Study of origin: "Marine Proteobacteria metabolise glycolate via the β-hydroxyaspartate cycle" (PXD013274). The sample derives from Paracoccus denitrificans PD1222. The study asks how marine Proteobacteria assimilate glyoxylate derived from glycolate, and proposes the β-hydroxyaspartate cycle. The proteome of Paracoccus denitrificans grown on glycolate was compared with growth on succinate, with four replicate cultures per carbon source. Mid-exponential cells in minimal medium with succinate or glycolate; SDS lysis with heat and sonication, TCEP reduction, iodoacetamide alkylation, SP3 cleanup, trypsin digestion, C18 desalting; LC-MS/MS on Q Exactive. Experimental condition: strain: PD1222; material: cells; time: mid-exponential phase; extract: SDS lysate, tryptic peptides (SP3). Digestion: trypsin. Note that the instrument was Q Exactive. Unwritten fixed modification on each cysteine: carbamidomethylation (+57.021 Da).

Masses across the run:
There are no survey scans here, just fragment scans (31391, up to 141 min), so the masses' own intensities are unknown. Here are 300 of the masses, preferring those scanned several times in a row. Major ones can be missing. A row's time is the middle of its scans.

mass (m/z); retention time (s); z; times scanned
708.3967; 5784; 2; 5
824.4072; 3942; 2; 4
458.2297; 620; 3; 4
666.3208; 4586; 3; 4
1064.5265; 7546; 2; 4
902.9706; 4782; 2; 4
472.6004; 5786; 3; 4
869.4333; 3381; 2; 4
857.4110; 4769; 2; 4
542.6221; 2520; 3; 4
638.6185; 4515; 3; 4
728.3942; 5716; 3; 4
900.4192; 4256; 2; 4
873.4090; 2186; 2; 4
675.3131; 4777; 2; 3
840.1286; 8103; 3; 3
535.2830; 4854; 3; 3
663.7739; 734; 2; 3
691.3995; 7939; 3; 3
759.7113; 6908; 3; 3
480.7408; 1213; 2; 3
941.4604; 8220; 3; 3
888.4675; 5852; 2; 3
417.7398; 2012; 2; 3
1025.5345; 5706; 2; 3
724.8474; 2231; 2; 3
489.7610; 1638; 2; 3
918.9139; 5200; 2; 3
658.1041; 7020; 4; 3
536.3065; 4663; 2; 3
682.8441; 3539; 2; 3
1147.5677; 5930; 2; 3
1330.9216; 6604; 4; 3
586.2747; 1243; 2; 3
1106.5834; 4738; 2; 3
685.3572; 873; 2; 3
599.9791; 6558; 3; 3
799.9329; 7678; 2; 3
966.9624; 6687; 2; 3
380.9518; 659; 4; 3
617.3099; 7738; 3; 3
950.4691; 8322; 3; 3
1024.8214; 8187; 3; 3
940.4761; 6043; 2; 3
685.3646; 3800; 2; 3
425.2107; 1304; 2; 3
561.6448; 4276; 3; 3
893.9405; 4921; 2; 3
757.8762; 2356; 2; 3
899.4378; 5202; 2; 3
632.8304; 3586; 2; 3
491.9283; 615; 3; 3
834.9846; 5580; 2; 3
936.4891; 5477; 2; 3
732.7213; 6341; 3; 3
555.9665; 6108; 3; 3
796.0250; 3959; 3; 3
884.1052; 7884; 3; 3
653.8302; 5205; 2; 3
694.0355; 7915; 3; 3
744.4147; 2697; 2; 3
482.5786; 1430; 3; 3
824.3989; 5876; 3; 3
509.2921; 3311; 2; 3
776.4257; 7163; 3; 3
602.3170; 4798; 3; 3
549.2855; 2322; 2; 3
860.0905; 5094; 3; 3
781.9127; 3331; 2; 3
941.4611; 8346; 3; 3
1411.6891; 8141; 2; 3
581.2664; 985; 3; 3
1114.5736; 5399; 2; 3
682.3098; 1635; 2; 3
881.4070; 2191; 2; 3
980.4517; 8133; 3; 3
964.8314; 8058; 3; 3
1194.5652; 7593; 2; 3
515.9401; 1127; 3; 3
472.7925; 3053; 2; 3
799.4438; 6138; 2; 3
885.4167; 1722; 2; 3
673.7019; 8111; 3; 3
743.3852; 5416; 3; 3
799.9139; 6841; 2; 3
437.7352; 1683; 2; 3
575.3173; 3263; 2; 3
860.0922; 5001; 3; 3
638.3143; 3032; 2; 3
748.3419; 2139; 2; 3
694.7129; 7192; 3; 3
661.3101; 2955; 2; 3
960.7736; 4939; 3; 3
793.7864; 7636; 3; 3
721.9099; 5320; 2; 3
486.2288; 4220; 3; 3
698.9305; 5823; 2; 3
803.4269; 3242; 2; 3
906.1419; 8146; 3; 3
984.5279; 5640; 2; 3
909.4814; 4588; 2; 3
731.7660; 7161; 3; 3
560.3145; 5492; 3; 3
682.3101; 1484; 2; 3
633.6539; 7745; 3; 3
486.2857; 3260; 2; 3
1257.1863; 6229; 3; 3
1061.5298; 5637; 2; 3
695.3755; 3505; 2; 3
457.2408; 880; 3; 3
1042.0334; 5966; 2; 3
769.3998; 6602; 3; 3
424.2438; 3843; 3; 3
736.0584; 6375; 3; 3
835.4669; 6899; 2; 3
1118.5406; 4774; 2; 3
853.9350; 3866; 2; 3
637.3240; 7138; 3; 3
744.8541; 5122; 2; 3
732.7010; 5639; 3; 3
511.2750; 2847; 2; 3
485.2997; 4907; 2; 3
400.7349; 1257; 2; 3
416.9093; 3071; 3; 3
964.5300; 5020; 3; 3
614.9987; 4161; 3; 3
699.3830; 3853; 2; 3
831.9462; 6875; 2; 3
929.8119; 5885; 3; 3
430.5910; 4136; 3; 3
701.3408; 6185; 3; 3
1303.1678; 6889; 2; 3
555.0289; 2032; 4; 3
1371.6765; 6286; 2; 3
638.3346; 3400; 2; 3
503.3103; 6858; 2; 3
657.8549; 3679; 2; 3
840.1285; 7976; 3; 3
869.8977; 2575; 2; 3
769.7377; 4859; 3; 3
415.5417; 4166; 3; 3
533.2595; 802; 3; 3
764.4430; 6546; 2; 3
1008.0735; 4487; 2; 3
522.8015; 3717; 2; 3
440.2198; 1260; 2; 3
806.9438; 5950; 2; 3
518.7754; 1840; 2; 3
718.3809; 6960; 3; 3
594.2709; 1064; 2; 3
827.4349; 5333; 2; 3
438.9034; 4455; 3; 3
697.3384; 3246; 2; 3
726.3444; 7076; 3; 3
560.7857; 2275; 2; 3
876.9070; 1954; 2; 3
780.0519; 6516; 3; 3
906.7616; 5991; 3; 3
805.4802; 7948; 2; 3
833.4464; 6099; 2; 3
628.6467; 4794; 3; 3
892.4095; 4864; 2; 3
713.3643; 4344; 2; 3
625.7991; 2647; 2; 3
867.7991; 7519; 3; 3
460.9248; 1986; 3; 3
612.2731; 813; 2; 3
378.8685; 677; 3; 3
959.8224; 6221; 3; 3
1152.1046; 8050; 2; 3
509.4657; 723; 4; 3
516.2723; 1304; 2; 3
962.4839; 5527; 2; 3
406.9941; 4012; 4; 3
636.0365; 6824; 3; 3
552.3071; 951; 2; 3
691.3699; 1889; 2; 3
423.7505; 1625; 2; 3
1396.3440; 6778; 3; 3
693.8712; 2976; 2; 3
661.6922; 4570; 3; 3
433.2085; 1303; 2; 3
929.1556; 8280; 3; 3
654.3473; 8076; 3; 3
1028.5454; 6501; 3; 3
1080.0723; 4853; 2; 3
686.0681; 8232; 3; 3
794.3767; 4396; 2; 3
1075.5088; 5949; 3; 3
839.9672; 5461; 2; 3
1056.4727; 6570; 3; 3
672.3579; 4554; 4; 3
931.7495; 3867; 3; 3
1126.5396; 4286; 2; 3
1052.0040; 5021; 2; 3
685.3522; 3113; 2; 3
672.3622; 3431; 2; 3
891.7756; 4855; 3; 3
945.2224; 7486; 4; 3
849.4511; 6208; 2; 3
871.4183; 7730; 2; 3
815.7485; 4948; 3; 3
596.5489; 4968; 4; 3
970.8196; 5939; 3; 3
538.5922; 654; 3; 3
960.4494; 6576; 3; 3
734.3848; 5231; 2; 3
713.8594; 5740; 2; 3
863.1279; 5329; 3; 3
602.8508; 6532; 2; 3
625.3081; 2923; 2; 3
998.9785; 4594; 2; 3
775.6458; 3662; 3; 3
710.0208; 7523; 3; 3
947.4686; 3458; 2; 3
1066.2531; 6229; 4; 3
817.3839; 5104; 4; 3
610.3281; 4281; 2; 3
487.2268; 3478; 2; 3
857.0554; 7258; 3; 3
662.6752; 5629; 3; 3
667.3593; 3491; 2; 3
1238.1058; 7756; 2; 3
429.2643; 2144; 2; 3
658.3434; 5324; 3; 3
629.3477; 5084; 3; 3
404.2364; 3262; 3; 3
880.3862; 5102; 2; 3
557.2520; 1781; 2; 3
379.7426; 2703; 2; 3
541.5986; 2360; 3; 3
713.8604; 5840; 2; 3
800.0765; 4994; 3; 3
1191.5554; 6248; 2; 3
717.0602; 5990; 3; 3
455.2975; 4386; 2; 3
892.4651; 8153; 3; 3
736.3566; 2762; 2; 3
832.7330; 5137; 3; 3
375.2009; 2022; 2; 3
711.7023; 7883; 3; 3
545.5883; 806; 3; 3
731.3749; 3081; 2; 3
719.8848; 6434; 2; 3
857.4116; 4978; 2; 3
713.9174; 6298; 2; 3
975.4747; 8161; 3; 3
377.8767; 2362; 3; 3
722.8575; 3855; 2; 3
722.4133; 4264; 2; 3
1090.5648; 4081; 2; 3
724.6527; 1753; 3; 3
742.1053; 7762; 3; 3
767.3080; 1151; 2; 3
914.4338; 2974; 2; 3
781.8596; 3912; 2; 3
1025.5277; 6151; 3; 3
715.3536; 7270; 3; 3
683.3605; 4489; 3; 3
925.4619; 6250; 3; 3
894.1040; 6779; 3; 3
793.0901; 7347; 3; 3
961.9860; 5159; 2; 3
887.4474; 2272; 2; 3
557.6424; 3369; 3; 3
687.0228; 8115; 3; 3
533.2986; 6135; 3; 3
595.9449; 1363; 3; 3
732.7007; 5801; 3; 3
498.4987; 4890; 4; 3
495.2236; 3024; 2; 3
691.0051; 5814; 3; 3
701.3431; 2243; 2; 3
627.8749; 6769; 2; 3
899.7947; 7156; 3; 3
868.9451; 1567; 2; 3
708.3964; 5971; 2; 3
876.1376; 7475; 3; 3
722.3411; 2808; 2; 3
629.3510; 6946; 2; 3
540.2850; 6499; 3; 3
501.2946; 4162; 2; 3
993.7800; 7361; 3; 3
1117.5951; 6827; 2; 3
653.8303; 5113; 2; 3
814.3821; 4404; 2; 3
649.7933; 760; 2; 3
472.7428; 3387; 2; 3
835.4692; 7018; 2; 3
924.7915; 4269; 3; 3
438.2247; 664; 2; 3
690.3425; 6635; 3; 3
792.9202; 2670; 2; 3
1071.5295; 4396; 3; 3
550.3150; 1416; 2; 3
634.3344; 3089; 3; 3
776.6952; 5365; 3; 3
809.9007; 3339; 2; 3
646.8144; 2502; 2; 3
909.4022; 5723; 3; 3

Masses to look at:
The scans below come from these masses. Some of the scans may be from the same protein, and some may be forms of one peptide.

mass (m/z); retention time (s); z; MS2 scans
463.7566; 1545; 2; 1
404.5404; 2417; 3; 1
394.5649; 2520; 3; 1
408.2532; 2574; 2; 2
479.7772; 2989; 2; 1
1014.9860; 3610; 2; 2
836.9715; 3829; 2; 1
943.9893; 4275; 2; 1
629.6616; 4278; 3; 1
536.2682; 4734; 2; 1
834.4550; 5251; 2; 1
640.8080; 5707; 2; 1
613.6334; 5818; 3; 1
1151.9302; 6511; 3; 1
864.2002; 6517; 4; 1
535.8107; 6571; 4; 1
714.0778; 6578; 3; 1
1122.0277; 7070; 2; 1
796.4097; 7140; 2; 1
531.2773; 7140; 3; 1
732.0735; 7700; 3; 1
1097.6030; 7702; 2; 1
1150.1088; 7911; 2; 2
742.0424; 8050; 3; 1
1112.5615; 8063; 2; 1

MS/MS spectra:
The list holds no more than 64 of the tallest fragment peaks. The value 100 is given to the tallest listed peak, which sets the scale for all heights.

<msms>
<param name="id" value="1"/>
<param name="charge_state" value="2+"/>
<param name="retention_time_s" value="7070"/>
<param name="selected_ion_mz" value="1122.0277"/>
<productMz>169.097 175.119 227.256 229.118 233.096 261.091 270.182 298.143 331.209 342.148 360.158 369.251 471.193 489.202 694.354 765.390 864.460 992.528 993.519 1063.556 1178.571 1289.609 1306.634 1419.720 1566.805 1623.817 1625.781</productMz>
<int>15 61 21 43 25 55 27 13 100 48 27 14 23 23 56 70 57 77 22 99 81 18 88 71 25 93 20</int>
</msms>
Fragment matches: 331.209 [y3], 1063.556 [y11], 1623.817 [y16], 1306.634 [y13], 1419.720 [y14], 765.390 [y7], 175.119 [y1], 864.460 [y8], 694.354 [y6], 261.091 [b2], 342.148 [b3-H2O], 229.118 [internal-VE], 360.158 [b3], 233.096 [a2], 1566.805 [y15], 471.193 [b4-H2O], 489.202 [b4], 1289.609 [y13-NH3]
Leading candidate: EMVEMGFLQDAGAVAFTDGVR
Probability: 99%
From: Dihydroorotase (Pden_2554, A1B547)

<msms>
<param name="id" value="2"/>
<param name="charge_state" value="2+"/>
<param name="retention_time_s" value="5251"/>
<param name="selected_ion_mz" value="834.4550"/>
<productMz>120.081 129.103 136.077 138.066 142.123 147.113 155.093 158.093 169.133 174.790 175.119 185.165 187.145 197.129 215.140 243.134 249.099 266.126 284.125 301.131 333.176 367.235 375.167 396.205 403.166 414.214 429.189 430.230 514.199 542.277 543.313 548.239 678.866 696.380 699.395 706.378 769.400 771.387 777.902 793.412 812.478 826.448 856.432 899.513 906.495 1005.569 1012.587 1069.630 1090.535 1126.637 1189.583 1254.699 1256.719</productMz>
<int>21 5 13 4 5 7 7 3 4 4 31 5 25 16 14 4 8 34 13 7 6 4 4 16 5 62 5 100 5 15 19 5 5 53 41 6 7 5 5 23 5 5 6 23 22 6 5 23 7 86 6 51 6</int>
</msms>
Fragment matches: 1126.637 [y10], 414.214 [b3], 696.380 [y12++], 1254.699 [y11], 699.395 [y5], 266.126 [internal-HQ], 175.119 [y1], 899.513 [y7], 396.205 [b3-H2O], 542.277 [b4], 136.077 [Imm-Y], 301.131 [internal-YH], 769.400 [b7], 856.432 [b8], 1012.587 [y8], 429.189 [internal-YHQ], 812.478 [y6], 158.093 [y1-NH3]
Leading candidate: LYHQGGLSLPQLWR
Probability: 99%
From: Dihydroorotase (Pden_2554, A1B547)

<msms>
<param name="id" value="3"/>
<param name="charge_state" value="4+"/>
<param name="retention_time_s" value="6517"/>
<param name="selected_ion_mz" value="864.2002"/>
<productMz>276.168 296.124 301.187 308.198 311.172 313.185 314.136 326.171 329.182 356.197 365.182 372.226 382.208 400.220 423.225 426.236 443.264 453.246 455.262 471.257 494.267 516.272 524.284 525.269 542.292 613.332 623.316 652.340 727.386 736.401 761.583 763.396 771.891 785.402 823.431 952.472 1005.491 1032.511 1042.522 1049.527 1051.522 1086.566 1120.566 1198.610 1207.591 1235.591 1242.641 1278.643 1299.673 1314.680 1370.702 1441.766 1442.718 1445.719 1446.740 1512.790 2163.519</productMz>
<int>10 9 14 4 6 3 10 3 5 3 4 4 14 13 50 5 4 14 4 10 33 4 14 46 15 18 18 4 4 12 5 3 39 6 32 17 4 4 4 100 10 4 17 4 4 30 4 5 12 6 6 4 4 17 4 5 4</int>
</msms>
Fragment matches: 1049.527 [y9], 423.225 [internal-PPID], 525.269 [y9++], 771.891 [y14++], 494.267 [y4], 823.431 [y7], 1235.591 [y11], 613.332 [b8], 623.316 [y5], 1445.719 [y13], 1120.566 [y10], 952.472 [y8], 542.292 [b7], 382.208 [b5-H2O], 453.246 [b6-H2O], 301.187 [a4], 524.284 [b7-H2O], 400.220 [b5], 736.401 [y6], 471.257 [b6], 276.168 [y2], 314.136 [internal-PDT], 296.124 [internal-PDT-H2O], 1314.680 [y24++], 311.172 [b4-H2O], 329.182 [b4], 443.264 [a6], 308.198 [internal-PPI], 372.226 [a5], 1242.641 [b27-H2O++], 1032.511 [y9-NH3], 652.340 [b9-H2O], 1042.522 [y31+++], 313.185 [internal-AGLA], 326.171 [internal-PID]
Leading candidate: SAGLAAAAGGVTTVIARPDTMPPIDAPESLEFATR
Probability: 99%
From: Dihydroorotase (Pden_2554, A1B547)

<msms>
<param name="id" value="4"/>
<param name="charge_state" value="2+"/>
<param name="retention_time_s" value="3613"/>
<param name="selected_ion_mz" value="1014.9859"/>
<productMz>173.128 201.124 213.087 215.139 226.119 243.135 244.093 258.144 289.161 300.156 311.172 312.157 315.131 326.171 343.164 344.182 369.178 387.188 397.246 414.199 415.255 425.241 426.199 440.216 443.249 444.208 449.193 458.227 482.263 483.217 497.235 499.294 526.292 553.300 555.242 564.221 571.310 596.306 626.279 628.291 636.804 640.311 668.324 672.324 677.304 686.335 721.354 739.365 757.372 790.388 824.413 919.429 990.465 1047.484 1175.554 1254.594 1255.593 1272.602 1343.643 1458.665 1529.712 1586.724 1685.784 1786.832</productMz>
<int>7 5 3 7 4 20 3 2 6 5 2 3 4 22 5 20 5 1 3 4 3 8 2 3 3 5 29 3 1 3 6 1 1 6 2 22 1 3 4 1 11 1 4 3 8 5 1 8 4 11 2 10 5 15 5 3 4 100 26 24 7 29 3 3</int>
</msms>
Fragment matches: 1272.602 [y12], 1586.724 [y16], 449.193 [y4], 1343.643 [y13], 1458.665 [y14], 564.221 [y5], 326.171 [b3-H2O], 243.135 [b2], 344.182 [b3], 1047.484 [y10], 790.388 [y7], 636.804 [y12++], 919.429 [y8], 425.241 [b4-H2O], 677.304 [y6], 739.365 [b8-H2O], 1529.712 [y15], 173.128 [internal-TV-CO], 215.139 [a2], 289.161 [y3], 553.300 [b6-H2O], 686.335 [b7], 343.164 [internal-VGAD], 1175.554 [y11], 990.465 [y9], 201.124 [internal-TV], 315.131 [internal-GADA], 226.119 [internal-PQ], 668.324 [b7-H2O], 1255.593 [y12-H2O isotope], 757.372 [b8], 244.093 [internal-GAD], 415.255 [a4], 1685.784 [y17], 1786.832 [y18], 596.306 [internal-PQGAEL], 1254.594 [y12-H2O], 443.249 [b4], 483.217 [internal-PQGAE], 672.324 [y13++], 258.144 [internal-TVG], 387.188 [internal-ETVG], 482.263 [b5-H2O], 628.291 [y12-NH3++], 571.310 [b6]
Leading candidate: IETVGADAPQGAELIDCGGR
Probability: 99%
From: Dihydroorotase (Pden_2554, A1B547)

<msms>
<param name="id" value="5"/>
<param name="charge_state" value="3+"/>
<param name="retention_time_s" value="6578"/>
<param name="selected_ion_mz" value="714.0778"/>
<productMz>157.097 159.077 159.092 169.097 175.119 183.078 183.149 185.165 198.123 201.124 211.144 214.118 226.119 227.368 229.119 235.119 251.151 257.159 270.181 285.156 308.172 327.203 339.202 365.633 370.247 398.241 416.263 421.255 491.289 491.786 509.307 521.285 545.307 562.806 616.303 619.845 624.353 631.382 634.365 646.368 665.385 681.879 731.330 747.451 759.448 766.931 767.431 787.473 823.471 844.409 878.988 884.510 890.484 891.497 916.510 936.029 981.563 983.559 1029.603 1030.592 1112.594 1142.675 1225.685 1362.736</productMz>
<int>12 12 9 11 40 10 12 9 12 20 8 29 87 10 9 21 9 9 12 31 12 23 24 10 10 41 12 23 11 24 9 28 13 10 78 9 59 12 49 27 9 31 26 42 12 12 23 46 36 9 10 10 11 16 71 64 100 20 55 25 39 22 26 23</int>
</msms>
Fragment matches: 981.563 [y8], 936.029 [y16++], 624.353 [y16+++], 634.365 [y5], 747.451 [y6], 175.119 [y1], 1112.594 [y9], 823.471 [y14++], 681.879 [y11++], 521.285 [y4], 646.368 [internal-PQIGIH], 1225.685 [y10], 339.202 [internal-LPQ], 421.255 [internal-IGIH], 1362.736 [y11], 983.559 [b18++], 270.181 [b3], 308.172 [internal-GIH], 157.097 [b2], 766.931 [y13++], 491.289 [y8++], 878.988 [y15-NH3++], 884.510 [y7], 509.307 [internal-PQIGI]
Leading candidate: VGLPQIGIHLMPHLIAFQR
Probability: 99%
From: Transcriptional regulator, LysR family (Pden_0231, A1AYK1)

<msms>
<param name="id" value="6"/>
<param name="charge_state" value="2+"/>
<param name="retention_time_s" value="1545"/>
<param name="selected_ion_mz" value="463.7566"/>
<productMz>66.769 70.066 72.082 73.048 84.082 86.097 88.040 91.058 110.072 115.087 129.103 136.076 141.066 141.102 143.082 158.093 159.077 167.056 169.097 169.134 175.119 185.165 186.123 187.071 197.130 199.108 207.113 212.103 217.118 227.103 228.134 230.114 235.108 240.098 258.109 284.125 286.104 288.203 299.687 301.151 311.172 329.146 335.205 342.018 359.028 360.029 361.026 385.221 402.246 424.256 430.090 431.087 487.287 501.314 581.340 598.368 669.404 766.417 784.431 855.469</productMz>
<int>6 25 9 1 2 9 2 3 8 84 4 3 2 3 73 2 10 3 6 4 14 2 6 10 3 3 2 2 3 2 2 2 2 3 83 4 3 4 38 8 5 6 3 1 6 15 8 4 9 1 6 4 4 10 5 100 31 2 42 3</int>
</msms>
Fragment matches: 598.368 [y5], 115.087 [a2], 258.109 [b3], 143.082 [b2], 784.431 [y7], 299.687 [y5++], 669.404 [y6], 70.066 [Imm-P], 175.119 [y1], 187.071 [internal-AD], 501.314 [y4], 159.077 [internal-AD-CO], 86.097 [Imm-L/I], 72.082 [Imm-V], 402.246 [y3], 301.151 [a4], 169.097 [internal-AP], 329.146 [b4], 581.340 [y5-NH3], 311.172 [internal-PVN], 385.221 [y3-NH3], 169.134 [internal-PV-CO], 284.125 [internal-DAP], 288.203 [y2], 197.130 [internal-PV], 335.205 [y6++], 141.102 [internal-AP-CO], 240.098 [b3-H2O], 855.469 [y8], 158.093 [y1-NH3], 230.114 [a3], 766.417 [y7-H2O], 228.134 [internal-NI], 88.040 [Imm-D], 424.256 [internal-PVNI]
Leading candidate: AADAPVNIR
Probability: 99%
From: Dihydroorotase (Pden_2554, A1B547)

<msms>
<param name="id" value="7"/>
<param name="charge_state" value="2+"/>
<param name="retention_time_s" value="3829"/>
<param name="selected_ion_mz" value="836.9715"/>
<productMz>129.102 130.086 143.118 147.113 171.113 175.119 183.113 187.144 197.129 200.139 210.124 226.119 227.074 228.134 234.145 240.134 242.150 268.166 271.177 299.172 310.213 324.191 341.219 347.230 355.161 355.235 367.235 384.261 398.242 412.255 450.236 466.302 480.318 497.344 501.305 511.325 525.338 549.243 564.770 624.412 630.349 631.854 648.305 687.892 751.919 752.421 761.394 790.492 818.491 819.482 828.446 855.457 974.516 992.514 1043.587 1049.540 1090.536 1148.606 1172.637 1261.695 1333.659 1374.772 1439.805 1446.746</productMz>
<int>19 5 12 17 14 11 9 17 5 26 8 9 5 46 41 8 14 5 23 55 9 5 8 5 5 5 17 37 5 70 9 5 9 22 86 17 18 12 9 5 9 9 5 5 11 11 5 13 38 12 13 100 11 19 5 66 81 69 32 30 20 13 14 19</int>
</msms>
Fragment matches: 855.457 [y8], 501.305 [y5], 412.255 [b5], 1148.606 [y11], 1049.540 [y10], 299.172 [b4], 228.134 [b3], 234.145 [y2], 818.491 [b9], 384.261 [a5], 1172.637 [b12], 1261.695 [y12], 200.139 [a3], 271.177 [a4], 497.344 [a6], 992.514 [y9], 129.102 [y1-H2O], 525.338 [b6], 147.113 [y1], 242.150 [internal-LGA], 171.113 [b2], 1439.805 [b15], 790.492 [a9], 1374.772 [y13], 143.118 [a2], 752.421 [y15++ isotope], 751.919 [y15++], 974.516 [y9-H2O], 630.349 [y6], 226.119 [internal-PQ], 210.124 [b3-H2O], 347.230 [y3], 355.235 [internal-LGAL], 624.412 [b7], 130.086 [y1-NH3], 687.892 [y13++], 268.166 [internal-PGL], 355.161 [internal-PQE]
Leading candidate: GLGALIVGHPQEPGLSK
Probability: 99%
From: Dihydroorotase (Pden_2554, A1B547)
Looks chimeric with: QVLGSVPSTTVLSDDR [z=2] - 175.119 [y1], 341.219 [b3], 398.242 [b4], 1090.536 [y10], 1333.659 [y13], 1446.746 [y14]

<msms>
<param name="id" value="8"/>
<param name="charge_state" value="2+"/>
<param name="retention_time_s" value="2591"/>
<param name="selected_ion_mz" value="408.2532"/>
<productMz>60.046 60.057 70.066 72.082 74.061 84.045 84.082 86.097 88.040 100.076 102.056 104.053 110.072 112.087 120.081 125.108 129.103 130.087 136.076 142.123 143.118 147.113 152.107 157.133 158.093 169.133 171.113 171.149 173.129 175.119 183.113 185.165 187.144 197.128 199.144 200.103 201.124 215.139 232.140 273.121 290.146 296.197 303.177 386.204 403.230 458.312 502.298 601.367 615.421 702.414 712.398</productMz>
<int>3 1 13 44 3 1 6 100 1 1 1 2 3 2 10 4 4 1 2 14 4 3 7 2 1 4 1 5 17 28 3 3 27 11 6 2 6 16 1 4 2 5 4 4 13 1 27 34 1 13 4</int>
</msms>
Fragment matches: 86.097 [Imm-L/I], 72.082 [Imm-V], 601.367 [y5], 175.119 [y1], 502.298 [y4], 187.144 [a2], 173.129 [internal-TV-CO], 215.139 [b2], 702.414 [y6], 403.230 [y3], 197.128 [b2-H2O], 201.124 [internal-TV], 199.144 [internal-VV], 171.149 [internal-VV-CO], 296.197 [b3-H2O], 273.121 [y2-NH3], 386.204 [y3-NH3], 74.061 [Imm-T], 183.113 [internal-TV-H2O], 290.146 [y2], 112.087 [Imm-R-NH3], 158.093 [y1-NH3], 88.040 [Imm-D]
Leading candidate: LTVVLDR
Probability: 99%
From: Transcriptional regulator, LysR family (Pden_0231, A1AYK1)

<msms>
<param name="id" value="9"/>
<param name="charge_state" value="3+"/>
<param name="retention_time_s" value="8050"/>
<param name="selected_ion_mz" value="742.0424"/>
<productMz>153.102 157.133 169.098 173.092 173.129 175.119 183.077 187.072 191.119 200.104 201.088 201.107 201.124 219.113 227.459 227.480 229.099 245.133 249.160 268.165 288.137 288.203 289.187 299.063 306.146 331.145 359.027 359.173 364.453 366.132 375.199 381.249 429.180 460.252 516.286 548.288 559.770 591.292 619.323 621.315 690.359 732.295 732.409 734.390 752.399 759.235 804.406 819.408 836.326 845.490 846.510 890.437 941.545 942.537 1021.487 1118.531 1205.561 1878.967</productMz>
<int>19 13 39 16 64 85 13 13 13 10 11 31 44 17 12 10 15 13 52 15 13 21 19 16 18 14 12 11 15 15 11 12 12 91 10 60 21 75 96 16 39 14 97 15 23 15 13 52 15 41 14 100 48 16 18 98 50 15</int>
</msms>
Fragment matches: 890.437 [y8], 1118.531 [y10], 460.252 [y4], 175.119 [y1], 591.292 [y5], 173.129 [internal-SL-CO], 819.408 [y7], 1205.561 [y11], 201.124 [internal-SL], 169.098 [internal-PA], 690.359 [y6], 201.107 [internal-PM-CO], 752.399 [b7], 559.770 [y10++], 306.146 [b3], 1021.487 [y9], 219.113 [b2], 173.092 [internal-AE-CO], 229.099 [internal-PM], 734.390 [b7-H2O], 268.165 [internal-GLP], 191.119 [a2], 183.077 [internal-AE-H2O], 288.137 [b3-H2O], 429.180 [internal-PMAE], 381.249 [internal-LPAV], 201.088 [internal-AE]
Leading candidate: FASLYGLPAVSPMAEVMGLDR
Probability: 99%
From: Dihydroorotase (Pden_2554, A1B547)

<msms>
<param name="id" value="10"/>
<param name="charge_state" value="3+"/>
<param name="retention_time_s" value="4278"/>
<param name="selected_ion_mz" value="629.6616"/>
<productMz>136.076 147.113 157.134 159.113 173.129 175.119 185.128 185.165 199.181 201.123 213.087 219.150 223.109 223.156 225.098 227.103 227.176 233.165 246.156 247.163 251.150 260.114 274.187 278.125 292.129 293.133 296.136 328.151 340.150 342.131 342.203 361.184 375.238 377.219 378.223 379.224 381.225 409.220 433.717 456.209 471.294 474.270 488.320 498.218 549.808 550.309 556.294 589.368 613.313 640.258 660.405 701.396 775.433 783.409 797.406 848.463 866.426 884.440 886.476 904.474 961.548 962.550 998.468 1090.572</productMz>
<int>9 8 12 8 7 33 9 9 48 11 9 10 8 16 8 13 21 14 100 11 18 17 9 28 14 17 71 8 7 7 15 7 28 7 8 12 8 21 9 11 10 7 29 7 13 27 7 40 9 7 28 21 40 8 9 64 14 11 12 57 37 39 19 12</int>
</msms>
Fragment matches: 904.474 [y8], 199.181 [a2], 775.433 [y7], 589.368 [y5], 175.119 [y1], 488.320 [y4], 375.238 [y3], 660.405 [y6], 227.176 [b2], 342.203 [b3], 866.426 [b8-H2O], 1090.572 [y10], 456.209 [internal-PETQ], 884.440 [b8], 471.294 [y4-NH3], 274.187 [y2], 797.406 [b7], 328.151 [internal-PET], 342.131 [internal-DPE]
Leading candidate: LIDPETQSVEDATLTVR
Probability: 99%
From: Dihydroorotase (Pden_2554, A1B547)
Looks chimeric with: ASHLFNLLDAR [z=2] - 246.156 [y2], 296.136 [b3], 361.184 [y3], 409.220 [b4], 474.270 [y4], 701.396 [y6], 848.463 [y7], 961.548 [y8]

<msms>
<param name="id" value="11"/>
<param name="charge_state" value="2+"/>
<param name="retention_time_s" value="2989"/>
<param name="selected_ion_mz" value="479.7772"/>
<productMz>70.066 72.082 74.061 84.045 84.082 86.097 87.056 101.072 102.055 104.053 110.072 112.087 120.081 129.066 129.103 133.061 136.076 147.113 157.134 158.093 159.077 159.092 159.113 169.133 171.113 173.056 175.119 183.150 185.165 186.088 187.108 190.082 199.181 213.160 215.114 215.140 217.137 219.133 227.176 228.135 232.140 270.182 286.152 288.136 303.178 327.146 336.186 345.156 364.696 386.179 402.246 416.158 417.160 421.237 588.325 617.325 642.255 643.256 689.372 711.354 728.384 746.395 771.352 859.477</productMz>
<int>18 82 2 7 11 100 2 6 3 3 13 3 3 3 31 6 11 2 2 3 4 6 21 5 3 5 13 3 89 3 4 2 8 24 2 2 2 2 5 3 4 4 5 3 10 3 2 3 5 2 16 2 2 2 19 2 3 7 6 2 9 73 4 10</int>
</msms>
Fragment matches: 86.097 [Imm-L/I], 185.165 [a2], 72.082 [Imm-V], 746.395 [y7], 213.160 [b2], 588.325 [y5], 402.246 [y4], 175.119 [y1], 859.477 [y8], 303.178 [y3], 728.384 [y7-H2O], 689.372 [y6], 101.072 [internal-AG-CO], 159.092 [Imm-W], 364.696 [y7-H2O++], 286.152 [y3-NH3], 270.182 [b3], 232.140 [y2], 159.077 [internal-GT], 112.087 [Imm-R-NH3], 129.066 [internal-AG], 171.113 [internal-LG], 327.146 [internal-GTW-H2O], 158.093 [y1-NH3], 345.156 [internal-GTW], 228.135 [internal-VAG], 288.136 [internal-TW], 74.061 [Imm-T], 421.237 [y8-H2O++], 215.114 [y2-NH3], 336.186 [y6-H2O++]
Leading candidate: VLGTWVAGR
Probability: 99%
From: Dihydroorotase (Pden_2554, A1B547)

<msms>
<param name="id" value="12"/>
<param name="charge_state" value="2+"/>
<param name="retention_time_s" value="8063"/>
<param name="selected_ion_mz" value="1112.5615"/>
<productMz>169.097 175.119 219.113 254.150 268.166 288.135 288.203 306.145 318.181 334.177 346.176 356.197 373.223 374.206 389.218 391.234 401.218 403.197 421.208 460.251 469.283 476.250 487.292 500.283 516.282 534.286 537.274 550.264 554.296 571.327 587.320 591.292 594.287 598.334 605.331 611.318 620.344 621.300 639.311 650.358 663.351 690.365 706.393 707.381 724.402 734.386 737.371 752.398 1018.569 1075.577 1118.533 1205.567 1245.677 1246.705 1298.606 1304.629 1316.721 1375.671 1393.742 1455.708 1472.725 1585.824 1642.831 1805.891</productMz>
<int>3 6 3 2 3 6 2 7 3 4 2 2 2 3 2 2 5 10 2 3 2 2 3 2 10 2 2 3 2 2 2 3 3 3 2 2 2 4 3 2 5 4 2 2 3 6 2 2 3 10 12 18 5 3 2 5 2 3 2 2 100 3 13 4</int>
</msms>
The same neutral mass as scan 9, in a different charge state and at about the same time. Shared peaks include scan 9's b3, b7, y1, y4, y5, y6, y10 and y11.
Fragment matches: 1472.725 [y14], 1205.567 [y11], 1642.831 [y16], 1118.533 [y10], 306.145 [b3], 734.386 [b7-H2O], 288.135 [b3-H2O], 175.119 [y1], 1304.629 [y12], 401.218 [b4-H2O], 621.300 [b6-H2O], 334.177 [internal-LYG], 690.365 [y6], 1805.891 [y17], 724.402 [a7], 460.251 [y4], 219.113 [b2], 639.311 [b6], 169.097 [internal-PA], 591.292 [y5], 1375.671 [y13], 268.166 [internal-GLP], 594.287 [y11-H2O++], 611.318 [a6], 752.398 [b7], 1455.708 [y14-NH3], 421.208 [internal-SLYG]
Leading candidate: FASLYGLPAVSPMAEVMGLDR
Probability: 99%
From: Dihydroorotase (Pden_2554, A1B547)

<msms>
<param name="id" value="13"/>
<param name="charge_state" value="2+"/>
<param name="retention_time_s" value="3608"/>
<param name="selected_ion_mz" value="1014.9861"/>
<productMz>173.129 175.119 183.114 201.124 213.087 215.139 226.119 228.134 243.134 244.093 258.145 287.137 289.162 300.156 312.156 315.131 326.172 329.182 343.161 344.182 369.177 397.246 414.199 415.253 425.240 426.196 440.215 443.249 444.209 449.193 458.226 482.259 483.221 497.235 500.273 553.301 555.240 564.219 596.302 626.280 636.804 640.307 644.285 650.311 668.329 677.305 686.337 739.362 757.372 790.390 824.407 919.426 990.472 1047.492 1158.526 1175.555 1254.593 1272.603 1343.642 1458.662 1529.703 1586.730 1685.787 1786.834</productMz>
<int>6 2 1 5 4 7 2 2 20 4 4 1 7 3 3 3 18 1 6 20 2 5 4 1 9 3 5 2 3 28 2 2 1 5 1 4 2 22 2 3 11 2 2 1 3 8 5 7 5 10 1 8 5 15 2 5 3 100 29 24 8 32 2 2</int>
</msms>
The same precursor as scan 4 and at about the same time. Recurring here: scan 4's y12, y12++, y13, y14, y15, y16, y17 and y18.
Fragment matches: 1272.603 [y12], 1586.730 [y16], 1343.642 [y13], 449.193 [y4], 1458.662 [y14], 564.219 [y5], 243.134 [b2], 344.182 [b3], 326.172 [b3-H2O], 1047.492 [y10], 636.804 [y12++], 790.390 [y7], 425.240 [b4-H2O], 677.305 [y6], 1529.703 [y15], 919.426 [y8], 215.139 [a2], 289.162 [y3], 739.362 [b8-H2O], 173.129 [internal-TV-CO], 343.161 [internal-VGAD], 757.372 [b8], 686.337 [b7], 1175.555 [y11], 201.124 [internal-TV], 990.472 [y9], 553.301 [b6-H2O], 244.093 [internal-GAD], 258.145 [internal-TVG], 315.131 [internal-GADA], 668.329 [b7-H2O], 1254.593 [y12-H2O], 1685.787 [y17], 443.249 [b4], 1786.834 [y18], 482.259 [b5-H2O], 228.134 [internal-VGA], 1158.526 [y11-NH3], 596.302 [internal-PQGAEL], 175.119 [y1], 226.119 [internal-PQ], 183.114 [internal-TV-H2O], 483.221 [internal-PQGAE], 415.253 [a4], 500.273 [b5], 329.182 [internal-TVGA]
Leading candidate: IETVGADAPQGAELIDCGGR
Probability: 99%
From: Dihydroorotase (Pden_2554, A1B547)

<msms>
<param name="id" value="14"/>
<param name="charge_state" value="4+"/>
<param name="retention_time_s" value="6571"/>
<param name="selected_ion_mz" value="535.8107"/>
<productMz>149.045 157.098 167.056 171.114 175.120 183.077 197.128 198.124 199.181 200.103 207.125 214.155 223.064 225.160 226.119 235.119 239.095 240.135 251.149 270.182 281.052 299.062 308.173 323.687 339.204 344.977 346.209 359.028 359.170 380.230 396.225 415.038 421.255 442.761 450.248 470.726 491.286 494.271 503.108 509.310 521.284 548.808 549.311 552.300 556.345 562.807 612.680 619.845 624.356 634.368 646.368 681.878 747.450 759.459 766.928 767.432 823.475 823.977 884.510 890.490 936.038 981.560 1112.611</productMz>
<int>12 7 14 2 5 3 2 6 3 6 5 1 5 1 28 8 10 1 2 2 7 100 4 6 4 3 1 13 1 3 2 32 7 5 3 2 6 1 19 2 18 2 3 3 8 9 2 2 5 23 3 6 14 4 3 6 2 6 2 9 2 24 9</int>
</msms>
Same neutral mass as scan 5, in a different charge state and at about the same time. Shared peaks include that scan's y8, y8++, y9, y11++, y13++, y14++, y16++ and y16+++.
Fragment matches: 981.560 [y8], 634.368 [y5], 521.284 [y4], 747.450 [y6], 1112.611 [y9], 157.098 [b2], 421.255 [internal-IGIH], 681.878 [y11++], 491.286 [y8++], 442.761 [y7++], 175.120 [y1], 624.356 [y16+++], 308.173 [internal-GIH], 339.204 [internal-LPQ], 450.248 [y3], 646.368 [internal-PQIGIH], 766.928 [y13++], 549.311 [y14+++], 823.475 [y14++], 509.310 [internal-PQIGI], 884.510 [y7], 270.182 [b3], 936.038 [y16++], 396.225 [internal-GLPQ]
Leading candidate: VGLPQIGIHLMPHLIAFQR
Probability: 99%
From: Transcriptional regulator, LysR family (Pden_0231, A1AYK1)

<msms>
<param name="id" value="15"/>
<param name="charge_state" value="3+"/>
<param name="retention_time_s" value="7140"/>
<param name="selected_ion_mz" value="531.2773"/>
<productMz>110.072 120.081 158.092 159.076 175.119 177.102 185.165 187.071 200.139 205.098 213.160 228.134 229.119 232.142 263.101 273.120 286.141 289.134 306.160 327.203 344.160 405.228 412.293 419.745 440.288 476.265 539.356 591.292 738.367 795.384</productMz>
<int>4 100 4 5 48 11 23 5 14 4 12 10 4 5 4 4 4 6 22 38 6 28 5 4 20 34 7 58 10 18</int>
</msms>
Fragment matches: 120.081 [Imm-F], 591.292 [y5], 175.119 [y1], 327.203 [b3], 476.265 [y4], 405.228 [y3], 185.165 [a2], 306.160 [y2], 440.288 [b4], 795.384 [y7], 200.139 [internal-NL-CO], 213.160 [b2], 177.102 [internal-GF-CO], 228.134 [internal-NL], 738.367 [y6], 539.356 [b5], 289.134 [y2-NH3], 412.293 [a4], 187.071 [internal-EG], 159.076 [internal-EG-CO], 205.098 [internal-GF], 286.141 [internal-DAV], 229.119 [internal-VE], 263.101 [internal-FD], 158.092 [y1-NH3]
Leading candidate: LVNLVEEGFDAVMR
Probability: 99%
From: Transcriptional regulator, LysR family (Pden_0231, A1AYK1)

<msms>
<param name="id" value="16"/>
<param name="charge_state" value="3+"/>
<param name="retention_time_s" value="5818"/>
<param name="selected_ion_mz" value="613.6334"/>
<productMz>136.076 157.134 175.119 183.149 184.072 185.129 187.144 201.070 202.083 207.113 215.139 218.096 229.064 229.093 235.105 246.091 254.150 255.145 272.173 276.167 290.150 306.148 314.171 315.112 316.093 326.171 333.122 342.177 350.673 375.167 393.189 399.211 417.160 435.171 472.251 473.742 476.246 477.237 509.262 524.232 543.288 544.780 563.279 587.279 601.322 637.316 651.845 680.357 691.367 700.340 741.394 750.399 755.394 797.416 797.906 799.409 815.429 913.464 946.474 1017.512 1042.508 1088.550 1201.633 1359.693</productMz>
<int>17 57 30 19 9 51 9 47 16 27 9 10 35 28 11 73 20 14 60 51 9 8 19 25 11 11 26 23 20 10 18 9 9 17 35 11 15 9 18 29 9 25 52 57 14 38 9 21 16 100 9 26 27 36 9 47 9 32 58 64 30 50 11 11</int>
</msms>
Fragment matches: 700.340 [y6], 246.091 [b2], 1017.512 [y9], 946.474 [y8], 157.134 [internal-LA-CO], 563.279 [y5], 185.129 [internal-LA], 276.167 [y2], 1088.550 [y10], 799.409 [y7], 229.064 [b2-NH3], 175.119 [y1], 333.122 [b3], 315.112 [b3-H2O], 544.780 [y10++], 680.357 [y13++], 350.673 [y6++], 509.262 [y9++], 202.083 [internal-NS], 476.246 [y4], 601.322 [y11++], 473.742 [y8++], 1201.633 [y11], 316.093 [b3-NH3], 1359.693 [y13], 218.096 [a2], 184.072 [internal-NS-H2O], 187.144 [internal-TL-CO], 290.150 [internal-AAF], 215.139 [internal-TL], 651.845 [y12++], 306.148 [internal-FGT]
Leading candidate: MNSFGTLAAFVHSAETR
Probability: 99%
From: Transcriptional regulator, LysR family (Pden_0231, A1AYK1)

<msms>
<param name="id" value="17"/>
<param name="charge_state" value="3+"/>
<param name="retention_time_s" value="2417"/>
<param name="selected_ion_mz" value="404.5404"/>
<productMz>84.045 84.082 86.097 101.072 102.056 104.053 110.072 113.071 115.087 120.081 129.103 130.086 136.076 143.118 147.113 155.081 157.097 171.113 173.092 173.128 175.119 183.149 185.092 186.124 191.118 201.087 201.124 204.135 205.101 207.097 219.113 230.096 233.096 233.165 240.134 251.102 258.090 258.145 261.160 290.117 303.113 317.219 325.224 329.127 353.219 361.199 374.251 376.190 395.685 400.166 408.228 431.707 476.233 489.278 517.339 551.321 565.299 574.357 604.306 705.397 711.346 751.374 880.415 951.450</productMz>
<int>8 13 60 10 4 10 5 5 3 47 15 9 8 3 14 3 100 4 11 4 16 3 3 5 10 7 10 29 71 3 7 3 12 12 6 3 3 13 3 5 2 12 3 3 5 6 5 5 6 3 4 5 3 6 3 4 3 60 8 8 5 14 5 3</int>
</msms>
Fragment matches: 86.097 [Imm-L/I], 120.081 [Imm-F], 175.119 [y1], 751.374 [y6], 84.082 [Imm-K-NH3], 233.165 [a2], 604.306 [y5], 84.045 [Imm-E-H2O], 489.278 [y4], 376.190 [y6++], 374.251 [y3], 880.415 [y7], 431.707 [y7-H2O++], 102.056 [Imm-E], 476.233 [y8++], 951.450 [y8], 261.160 [b2]
Leading candidate: IFAEFDDAKR
Probability: 99%
From: Transcriptional regulator, LysR family (Pden_0231, A1AYK1)
Looks chimeric with: TMGLSIGK [z=2] - 147.113 [y1], 204.135 [y2], 233.096 [b2], 290.117 [b3], 317.219 [y3], 574.357 [y6], 705.397 [y7]

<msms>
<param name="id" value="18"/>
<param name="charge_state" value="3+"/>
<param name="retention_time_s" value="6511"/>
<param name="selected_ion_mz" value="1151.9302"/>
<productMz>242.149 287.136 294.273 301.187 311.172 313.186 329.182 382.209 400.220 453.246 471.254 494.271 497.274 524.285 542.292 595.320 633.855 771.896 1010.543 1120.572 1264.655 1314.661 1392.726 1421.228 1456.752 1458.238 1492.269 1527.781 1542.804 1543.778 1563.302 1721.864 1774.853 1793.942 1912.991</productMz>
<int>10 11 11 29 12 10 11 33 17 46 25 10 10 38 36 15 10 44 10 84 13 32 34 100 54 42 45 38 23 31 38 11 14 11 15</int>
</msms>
The same neutral mass as scan 3, in a different charge state and at about the same time. Recurring here: that scan's b4, b5, b6, b7, y4, y10, y14++ and y24++.
Fragment matches: 1421.228 [y27++], 1120.572 [y10], 1456.752 [y28++], 453.246 [b6-H2O], 1492.269 [y29++], 771.896 [y14++], 1527.781 [y30++], 524.285 [b7-H2O], 1563.302 [y31++], 542.292 [b7], 1392.726 [y26++], 382.209 [b5-H2O], 1314.661 [y24++], 301.187 [a4], 471.254 [b6], 1542.804 [y14], 400.220 [b5], 595.320 [b8-H2O], 1774.853 [y16], 311.172 [b4-H2O], 329.182 [b4], 242.149 [internal-AGL], 1010.543 [b13-H2O], 494.271 [y4], 313.186 [internal-AGLA]
Leading candidate: SAGLAAAAGGVTTVIARPDTMPPIDAPESLEFATR
Probability: 90%
From: Dihydroorotase (Pden_2554, A1B547)

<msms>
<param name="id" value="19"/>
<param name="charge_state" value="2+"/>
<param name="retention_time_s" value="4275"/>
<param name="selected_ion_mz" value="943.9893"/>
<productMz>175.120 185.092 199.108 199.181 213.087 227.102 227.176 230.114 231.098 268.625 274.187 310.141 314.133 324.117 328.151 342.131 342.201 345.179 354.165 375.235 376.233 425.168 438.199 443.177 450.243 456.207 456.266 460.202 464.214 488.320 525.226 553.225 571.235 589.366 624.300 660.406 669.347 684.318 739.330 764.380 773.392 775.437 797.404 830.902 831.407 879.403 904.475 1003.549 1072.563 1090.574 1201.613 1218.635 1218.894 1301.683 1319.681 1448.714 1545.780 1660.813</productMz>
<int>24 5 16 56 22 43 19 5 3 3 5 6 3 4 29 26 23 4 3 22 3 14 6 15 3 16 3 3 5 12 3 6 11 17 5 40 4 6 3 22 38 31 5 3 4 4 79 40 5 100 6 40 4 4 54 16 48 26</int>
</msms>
The same neutral mass as scan 10, in a different charge state and at about the same time. Recurring here: that scan's y2, y3, y4, y5, y6, y7, y8 and y10.
Fragment matches: 1090.574 [y10], 904.475 [y8], 199.181 [a2], 1319.681 [y12], 1545.780 [y14], 227.102 [internal-PE], 1003.549 [y9], 1218.635 [y11], 660.406 [y6], 773.392 [y14++], 775.437 [y7], 328.151 [internal-PET], 1660.813 [y15], 342.131 [internal-DPE], 175.120 [y1], 342.201 [b3], 213.087 [internal-DP], 764.380 [y14-H2O++], 375.235 [y3], 227.176 [b2], 589.366 [y5], 199.108 [internal-PE-CO], 1448.714 [y13], 456.207 [internal-PETQ], 443.177 [internal-DPET], 488.320 [y4], 1201.613 [y11-NH3], 310.141 [internal-PET-H2O], 185.092 [internal-DP-CO], 797.404 [b7], 230.114 [internal-TQ], 1072.563 [y10-H2O], 274.187 [y2], 831.407 [y15++ isotope], 1301.683 [y12-H2O], 324.117 [internal-DPE-H2O], 669.347 [b6], 231.098 [internal-ET], 830.902 [y15++]
Leading candidate: LIDPETQSVEDATLTVR
Probability: 99%
From: Dihydroorotase (Pden_2554, A1B547)

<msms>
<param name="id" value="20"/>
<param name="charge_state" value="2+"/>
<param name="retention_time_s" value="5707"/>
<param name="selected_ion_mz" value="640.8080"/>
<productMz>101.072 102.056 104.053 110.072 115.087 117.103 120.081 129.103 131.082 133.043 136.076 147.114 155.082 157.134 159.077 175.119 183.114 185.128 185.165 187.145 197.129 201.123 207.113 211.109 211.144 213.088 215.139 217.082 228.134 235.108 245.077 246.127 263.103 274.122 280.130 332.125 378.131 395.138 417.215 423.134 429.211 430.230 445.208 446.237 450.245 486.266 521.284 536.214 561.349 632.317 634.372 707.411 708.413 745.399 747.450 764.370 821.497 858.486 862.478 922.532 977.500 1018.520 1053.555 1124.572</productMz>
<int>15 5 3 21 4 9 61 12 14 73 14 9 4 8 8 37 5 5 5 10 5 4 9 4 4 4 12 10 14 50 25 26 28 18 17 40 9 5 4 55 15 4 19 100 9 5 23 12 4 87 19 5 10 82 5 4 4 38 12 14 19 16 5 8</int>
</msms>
Fragment matches: 446.237 [y4], 632.317 [y5], 745.399 [y6], 133.043 [Imm-C(cam)], 120.081 [Imm-F], 423.134 [b3], 235.108 [a2], 858.486 [y7], 175.119 [y1], 263.103 [b2], 246.127 [internal-CI-CO], 274.122 [internal-CI], 1018.520 [y8], 429.211 [y4-NH3], 536.214 [b4], 395.138 [a3]
Leading candidate: DFCILWPSSR
Probability: 99%
From: Transcriptional regulator, LysR family (Pden_0231, A1AYK1)

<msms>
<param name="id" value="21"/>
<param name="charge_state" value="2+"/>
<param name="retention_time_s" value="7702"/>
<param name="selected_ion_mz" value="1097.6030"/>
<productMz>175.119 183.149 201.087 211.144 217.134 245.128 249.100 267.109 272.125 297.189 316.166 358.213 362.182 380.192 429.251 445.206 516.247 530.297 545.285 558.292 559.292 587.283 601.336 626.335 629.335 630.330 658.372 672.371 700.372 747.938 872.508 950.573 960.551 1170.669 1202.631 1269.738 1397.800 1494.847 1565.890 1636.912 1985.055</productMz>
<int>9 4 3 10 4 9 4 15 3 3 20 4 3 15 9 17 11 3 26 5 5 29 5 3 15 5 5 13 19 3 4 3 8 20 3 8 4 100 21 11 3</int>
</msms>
Fragment matches: 1494.847 [y15], 587.283 [internal-PFAEAA], 545.285 [y5], 1565.890 [y16], 316.166 [internal-PFA], 1170.669 [y11], 700.372 [b7], 445.206 [internal-PFAE], 629.335 [b6], 672.371 [a7], 1636.912 [y17], 516.247 [internal-PFAEA], 211.144 [b2], 175.119 [y1], 245.128 [internal-PF], 429.251 [b4], 1269.738 [y12], 558.292 [b5], 658.372 [y6], 601.336 [a6], 183.149 [a2], 872.508 [y8], 358.213 [b3], 1397.800 [y14], 217.134 [internal-PF-CO], 747.938 [y15++], 272.125 [internal-AEA], 530.297 [a5], 201.087 [internal-AE]
Leading candidate: LPFAEAAPGAVGLQTLLPAAMR
Probability: 99%
From: Dihydroorotase (Pden_2554, A1B547)

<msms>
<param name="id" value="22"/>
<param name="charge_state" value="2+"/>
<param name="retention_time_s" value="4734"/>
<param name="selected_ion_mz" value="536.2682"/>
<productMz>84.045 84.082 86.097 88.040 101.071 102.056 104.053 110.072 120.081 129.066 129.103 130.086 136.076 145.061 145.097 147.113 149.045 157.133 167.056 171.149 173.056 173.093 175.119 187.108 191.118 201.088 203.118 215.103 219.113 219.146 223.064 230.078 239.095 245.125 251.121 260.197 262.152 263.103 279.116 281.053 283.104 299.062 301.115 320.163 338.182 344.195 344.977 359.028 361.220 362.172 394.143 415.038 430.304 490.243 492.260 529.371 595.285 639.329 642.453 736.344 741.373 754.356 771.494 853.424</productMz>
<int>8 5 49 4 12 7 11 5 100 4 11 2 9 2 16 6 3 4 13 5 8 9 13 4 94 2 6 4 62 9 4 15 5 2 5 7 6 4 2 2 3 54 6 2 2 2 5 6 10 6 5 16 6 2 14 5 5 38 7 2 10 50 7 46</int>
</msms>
Fragment matches: 120.081 [Imm-F], 191.118 [a2], 219.113 [b2], 754.356 [y6], 853.424 [y7], 639.329 [y5], 492.260 [y4], 175.119 [y1], 104.053 [Imm-M], 361.220 [y3], 262.152 [y2], 362.172 [internal-FVD], 394.143 [internal-DFM], 251.121 [internal-FM-CO], 263.103 [internal-DF], 88.040 [Imm-D], 215.103 [internal-VD], 187.108 [internal-VS], 279.116 [internal-FM], 344.195 [y3-NH3], 245.125 [y2-NH3], 736.344 [y6-H2O]
Leading candidate: AFVDFMVSR
Probability: 99%
From: Transcriptional regulator, LysR family (Pden_0231, A1AYK1)
Looks chimeric with: DGGAEIVGLLK [z=2] - 147.113 [y1], 173.056 [b2], 230.078 [b3], 260.197 [y2], 301.115 [b4], 430.304 [y4], 529.371 [y5], 642.453 [y6], 771.494 [y7]

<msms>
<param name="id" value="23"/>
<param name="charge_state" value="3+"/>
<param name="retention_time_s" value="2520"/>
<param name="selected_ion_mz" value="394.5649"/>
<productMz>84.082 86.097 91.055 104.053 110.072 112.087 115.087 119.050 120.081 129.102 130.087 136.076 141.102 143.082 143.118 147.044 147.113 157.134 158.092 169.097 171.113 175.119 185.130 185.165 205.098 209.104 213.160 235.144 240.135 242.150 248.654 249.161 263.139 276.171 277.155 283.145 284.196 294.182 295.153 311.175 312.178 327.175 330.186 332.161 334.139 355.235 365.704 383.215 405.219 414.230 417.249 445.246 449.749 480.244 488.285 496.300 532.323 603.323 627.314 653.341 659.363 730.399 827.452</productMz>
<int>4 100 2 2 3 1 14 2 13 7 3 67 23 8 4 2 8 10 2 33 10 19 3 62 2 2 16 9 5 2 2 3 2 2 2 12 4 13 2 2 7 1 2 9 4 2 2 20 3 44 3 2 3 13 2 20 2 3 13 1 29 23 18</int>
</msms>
Fragment matches: 86.097 [Imm-L/I], 136.076 [Imm-Y], 185.165 [a2], 414.230 [y7++], 169.097 [internal-AP], 659.363 [y5], 730.399 [y6], 141.102 [internal-AP-CO], 383.215 [y3], 496.300 [y4], 175.119 [y1], 827.452 [y7], 213.160 [b2], 115.087 [internal-AA-CO], 157.134 [internal-LA-CO], 171.113 [internal-VA], 332.161 [internal-PAY], 143.082 [internal-AA], 312.178 [y2], 240.135 [internal-AAP], 284.196 [b3], 143.118 [internal-VA-CO], 110.072 [Imm-H], 449.749 [y8++], 185.130 [internal-LA], 249.161 [internal-YL-CO], 330.186 [y5++], 445.246 [internal-PAYL], 242.150 [internal-VAA], 277.155 [internal-YL], 365.704 [y6++], 209.104 [internal-AH], 355.235 [b4], 248.654 [y4++], 295.153 [y2-NH3], 158.092 [y1-NH3], 653.341 [internal-PAYLAH], 112.087 [Imm-R-NH3]
Leading candidate: LVAAPAYLAHR
Probability: 99%
From: Transcriptional regulator, LysR family (Pden_0231, A1AYK1)

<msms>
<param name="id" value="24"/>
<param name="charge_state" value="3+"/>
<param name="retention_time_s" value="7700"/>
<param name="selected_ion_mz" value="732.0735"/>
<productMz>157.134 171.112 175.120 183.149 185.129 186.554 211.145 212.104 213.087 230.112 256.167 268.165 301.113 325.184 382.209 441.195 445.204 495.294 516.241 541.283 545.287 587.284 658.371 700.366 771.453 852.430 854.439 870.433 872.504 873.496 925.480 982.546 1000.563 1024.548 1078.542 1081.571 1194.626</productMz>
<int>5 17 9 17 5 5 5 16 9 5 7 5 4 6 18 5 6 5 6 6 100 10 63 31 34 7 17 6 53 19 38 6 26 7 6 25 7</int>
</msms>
The same neutral mass as scan 21, in a different charge state and at about the same time. Recurring here: scan 21's b2, b7, y1, y5, y6 and y8.
Fragment matches: 545.287 [y5], 658.371 [y6], 872.504 [y8], 925.480 [b10], 771.453 [y7], 700.366 [b7], 1000.563 [y9], 1081.571 [b12], 382.209 [internal-PGAVG], 854.439 [b9], 183.149 [a2], 171.112 [internal-AV], 212.104 [internal-QT-H2O], 587.284 [internal-PFAEAA], 175.120 [y1], 1024.548 [b11], 982.546 [y9-H2O], 495.294 [internal-PGAVGL], 211.145 [b2], 230.112 [internal-QT]
Leading candidate: LPFAEAAPGAVGLQTLLPAAMR
Probability: 99%
From: Dihydroorotase (Pden_2554, A1B547)

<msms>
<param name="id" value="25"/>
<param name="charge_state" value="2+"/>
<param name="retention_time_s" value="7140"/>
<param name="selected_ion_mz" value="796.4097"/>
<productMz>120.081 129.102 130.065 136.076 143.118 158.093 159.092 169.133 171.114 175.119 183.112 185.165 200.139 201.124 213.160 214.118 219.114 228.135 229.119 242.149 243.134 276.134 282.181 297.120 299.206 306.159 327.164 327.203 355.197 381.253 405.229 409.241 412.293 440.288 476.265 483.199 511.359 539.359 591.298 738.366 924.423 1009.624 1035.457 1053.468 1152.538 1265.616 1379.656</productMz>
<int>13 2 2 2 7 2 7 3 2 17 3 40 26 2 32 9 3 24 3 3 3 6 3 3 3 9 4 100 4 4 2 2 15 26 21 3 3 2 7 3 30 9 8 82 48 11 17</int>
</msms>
The same neutral mass as scan 15, at another charge and at about the same time. Recurring here: scan 15's b4, b5, y1, y2, y3, y4, y5 and y6.
Fragment matches: 327.203 [b3], 1053.468 [y9], 1152.538 [y10], 185.165 [a2], 213.160 [b2], 924.423 [y8], 440.288 [b4], 200.139 [internal-NL-CO], 228.135 [internal-NL], 476.265 [y4], 1379.656 [y12], 175.119 [y1], 412.293 [a4], 120.081 [Imm-F], 1265.616 [y11], 306.159 [y2], 214.118 [internal-VN], 1035.457 [y9-H2O], 591.298 [y5], 143.118 [internal-AV-CO], 229.119 [internal-VE], 738.366 [y6], 299.206 [a3], 511.359 [a5], 405.229 [y3], 171.114 [internal-AV], 158.093 [y1-NH3], 539.359 [b5], 201.124 [internal-VE-CO]
Leading candidate: LVNLVEEGFDAVMR
Probability: 99%
From: Transcriptional regulator, LysR family (Pden_0231, A1AYK1)

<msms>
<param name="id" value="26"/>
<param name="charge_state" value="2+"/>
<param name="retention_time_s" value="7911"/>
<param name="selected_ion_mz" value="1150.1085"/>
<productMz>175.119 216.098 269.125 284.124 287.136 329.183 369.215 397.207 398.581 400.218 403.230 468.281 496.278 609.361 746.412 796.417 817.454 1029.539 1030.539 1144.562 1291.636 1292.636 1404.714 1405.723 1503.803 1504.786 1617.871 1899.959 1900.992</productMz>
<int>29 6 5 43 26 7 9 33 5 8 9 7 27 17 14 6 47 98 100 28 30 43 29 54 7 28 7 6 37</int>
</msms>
Fragment matches: 1030.539 [y9 isotope], 1029.539 [y9], 817.454 [y7], 284.124 [internal-PAD], 1292.636 [y11 isotope], 397.207 [internal-PADL], 1291.636 [y11], 175.119 [y1], 1404.714 [y12], 1144.562 [y10], 496.278 [internal-PADLV], 287.136 [internal-SAGA], 609.361 [internal-PADLVL], 746.412 [y6], 403.230 [y3], 400.218 [b5], 329.183 [b4], 1503.803 [y13], 1899.959 [y17], 216.098 [internal-SAG], 796.417 [b9]
Leading candidate: LSAGAPADLVLFDPDAPFVLDR
Probability: 90%
From: Dihydroorotase (Pden_2554, A1B547)

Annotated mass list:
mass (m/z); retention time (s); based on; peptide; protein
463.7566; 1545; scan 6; AADAPVNIR; Dihydroorotase (A1B547)
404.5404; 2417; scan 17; IFAEFDDAKR; Transcriptional regulator, LysR family (A1AYK1)
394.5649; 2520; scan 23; LVAAPAYLAHR; Transcriptional regulator, LysR family (A1AYK1)
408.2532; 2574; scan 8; LTVVLDR; Transcriptional regulator, LysR family (A1AYK1)
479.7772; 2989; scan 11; VLGTWVAGR; Dihydroorotase (A1B547)
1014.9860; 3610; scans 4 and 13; IETVGADAPQGAELIDCGGR; Dihydroorotase (A1B547)
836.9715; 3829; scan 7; GLGALIVGHPQEPGLSK; Dihydroorotase (A1B547)
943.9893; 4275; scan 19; LIDPETQSVEDATLTVR; Dihydroorotase (A1B547)
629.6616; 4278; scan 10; LIDPETQSVEDATLTVR; Dihydroorotase (A1B547)
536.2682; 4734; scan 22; AFVDFMVSR; Transcriptional regulator, LysR family (A1AYK1)
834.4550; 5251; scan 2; LYHQGGLSLPQLWR; Dihydroorotase (A1B547)
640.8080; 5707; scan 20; DFCILWPSSR; Transcriptional regulator, LysR family (A1AYK1)
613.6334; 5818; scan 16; MNSFGTLAAFVHSAETR; Transcriptional regulator, LysR family (A1AYK1)
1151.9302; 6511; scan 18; SAGLAAAAGGVTTVIARPDTMPPIDAPESLEFATR; Dihydroorotase (A1B547)
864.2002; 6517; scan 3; SAGLAAAAGGVTTVIARPDTMPPIDAPESLEFATR; Dihydroorotase (A1B547)
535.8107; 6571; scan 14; VGLPQIGIHLMPHLIAFQR; Transcriptional regulator, LysR family (A1AYK1)
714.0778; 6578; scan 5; VGLPQIGIHLMPHLIAFQR; Transcriptional regulator, LysR family (A1AYK1)
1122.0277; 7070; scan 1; EMVEMGFLQDAGAVAFTDGVR; Dihydroorotase (A1B547)
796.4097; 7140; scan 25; LVNLVEEGFDAVMR; Transcriptional regulator, LysR family (A1AYK1)
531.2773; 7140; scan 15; LVNLVEEGFDAVMR; Transcriptional regulator, LysR family (A1AYK1)
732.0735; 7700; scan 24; LPFAEAAPGAVGLQTLLPAAMR; Dihydroorotase (A1B547)
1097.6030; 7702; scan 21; LPFAEAAPGAVGLQTLLPAAMR; Dihydroorotase (A1B547)
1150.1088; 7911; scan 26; LSAGAPADLVLFDPDAPFVLDR; Dihydroorotase (A1B547)
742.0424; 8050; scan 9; FASLYGLPAVSPMAEVMGLDR; Dihydroorotase (A1B547)
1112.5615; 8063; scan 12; FASLYGLPAVSPMAEVMGLDR; Dihydroorotase (A1B547)

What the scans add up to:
- Scans 1, 2, 3, 4, 6, 7, 9, 10, 11, 12, 13, 18, 19, 21, 24 and 26: 11 peptides of Dihydroorotase (Pden_2554, A1B547). These scans cover residues 10-26, 30-49, 75-109, 111-119, 132-152, 169-185, 194-214, 314-349, 366-387 and 408-416 of its 423 residues.
- Scans 5, 8, 14, 15, 16, 17, 20, 22, 23 and 25: 8 peptides of Transcriptional regulator, LysR family (Pden_0231, A1AYK1). These scans cover residues 1-17, 72-81, 96-114, 129-142, 163-173, 253-259, 266-275 and 283-291 of its 300 residues.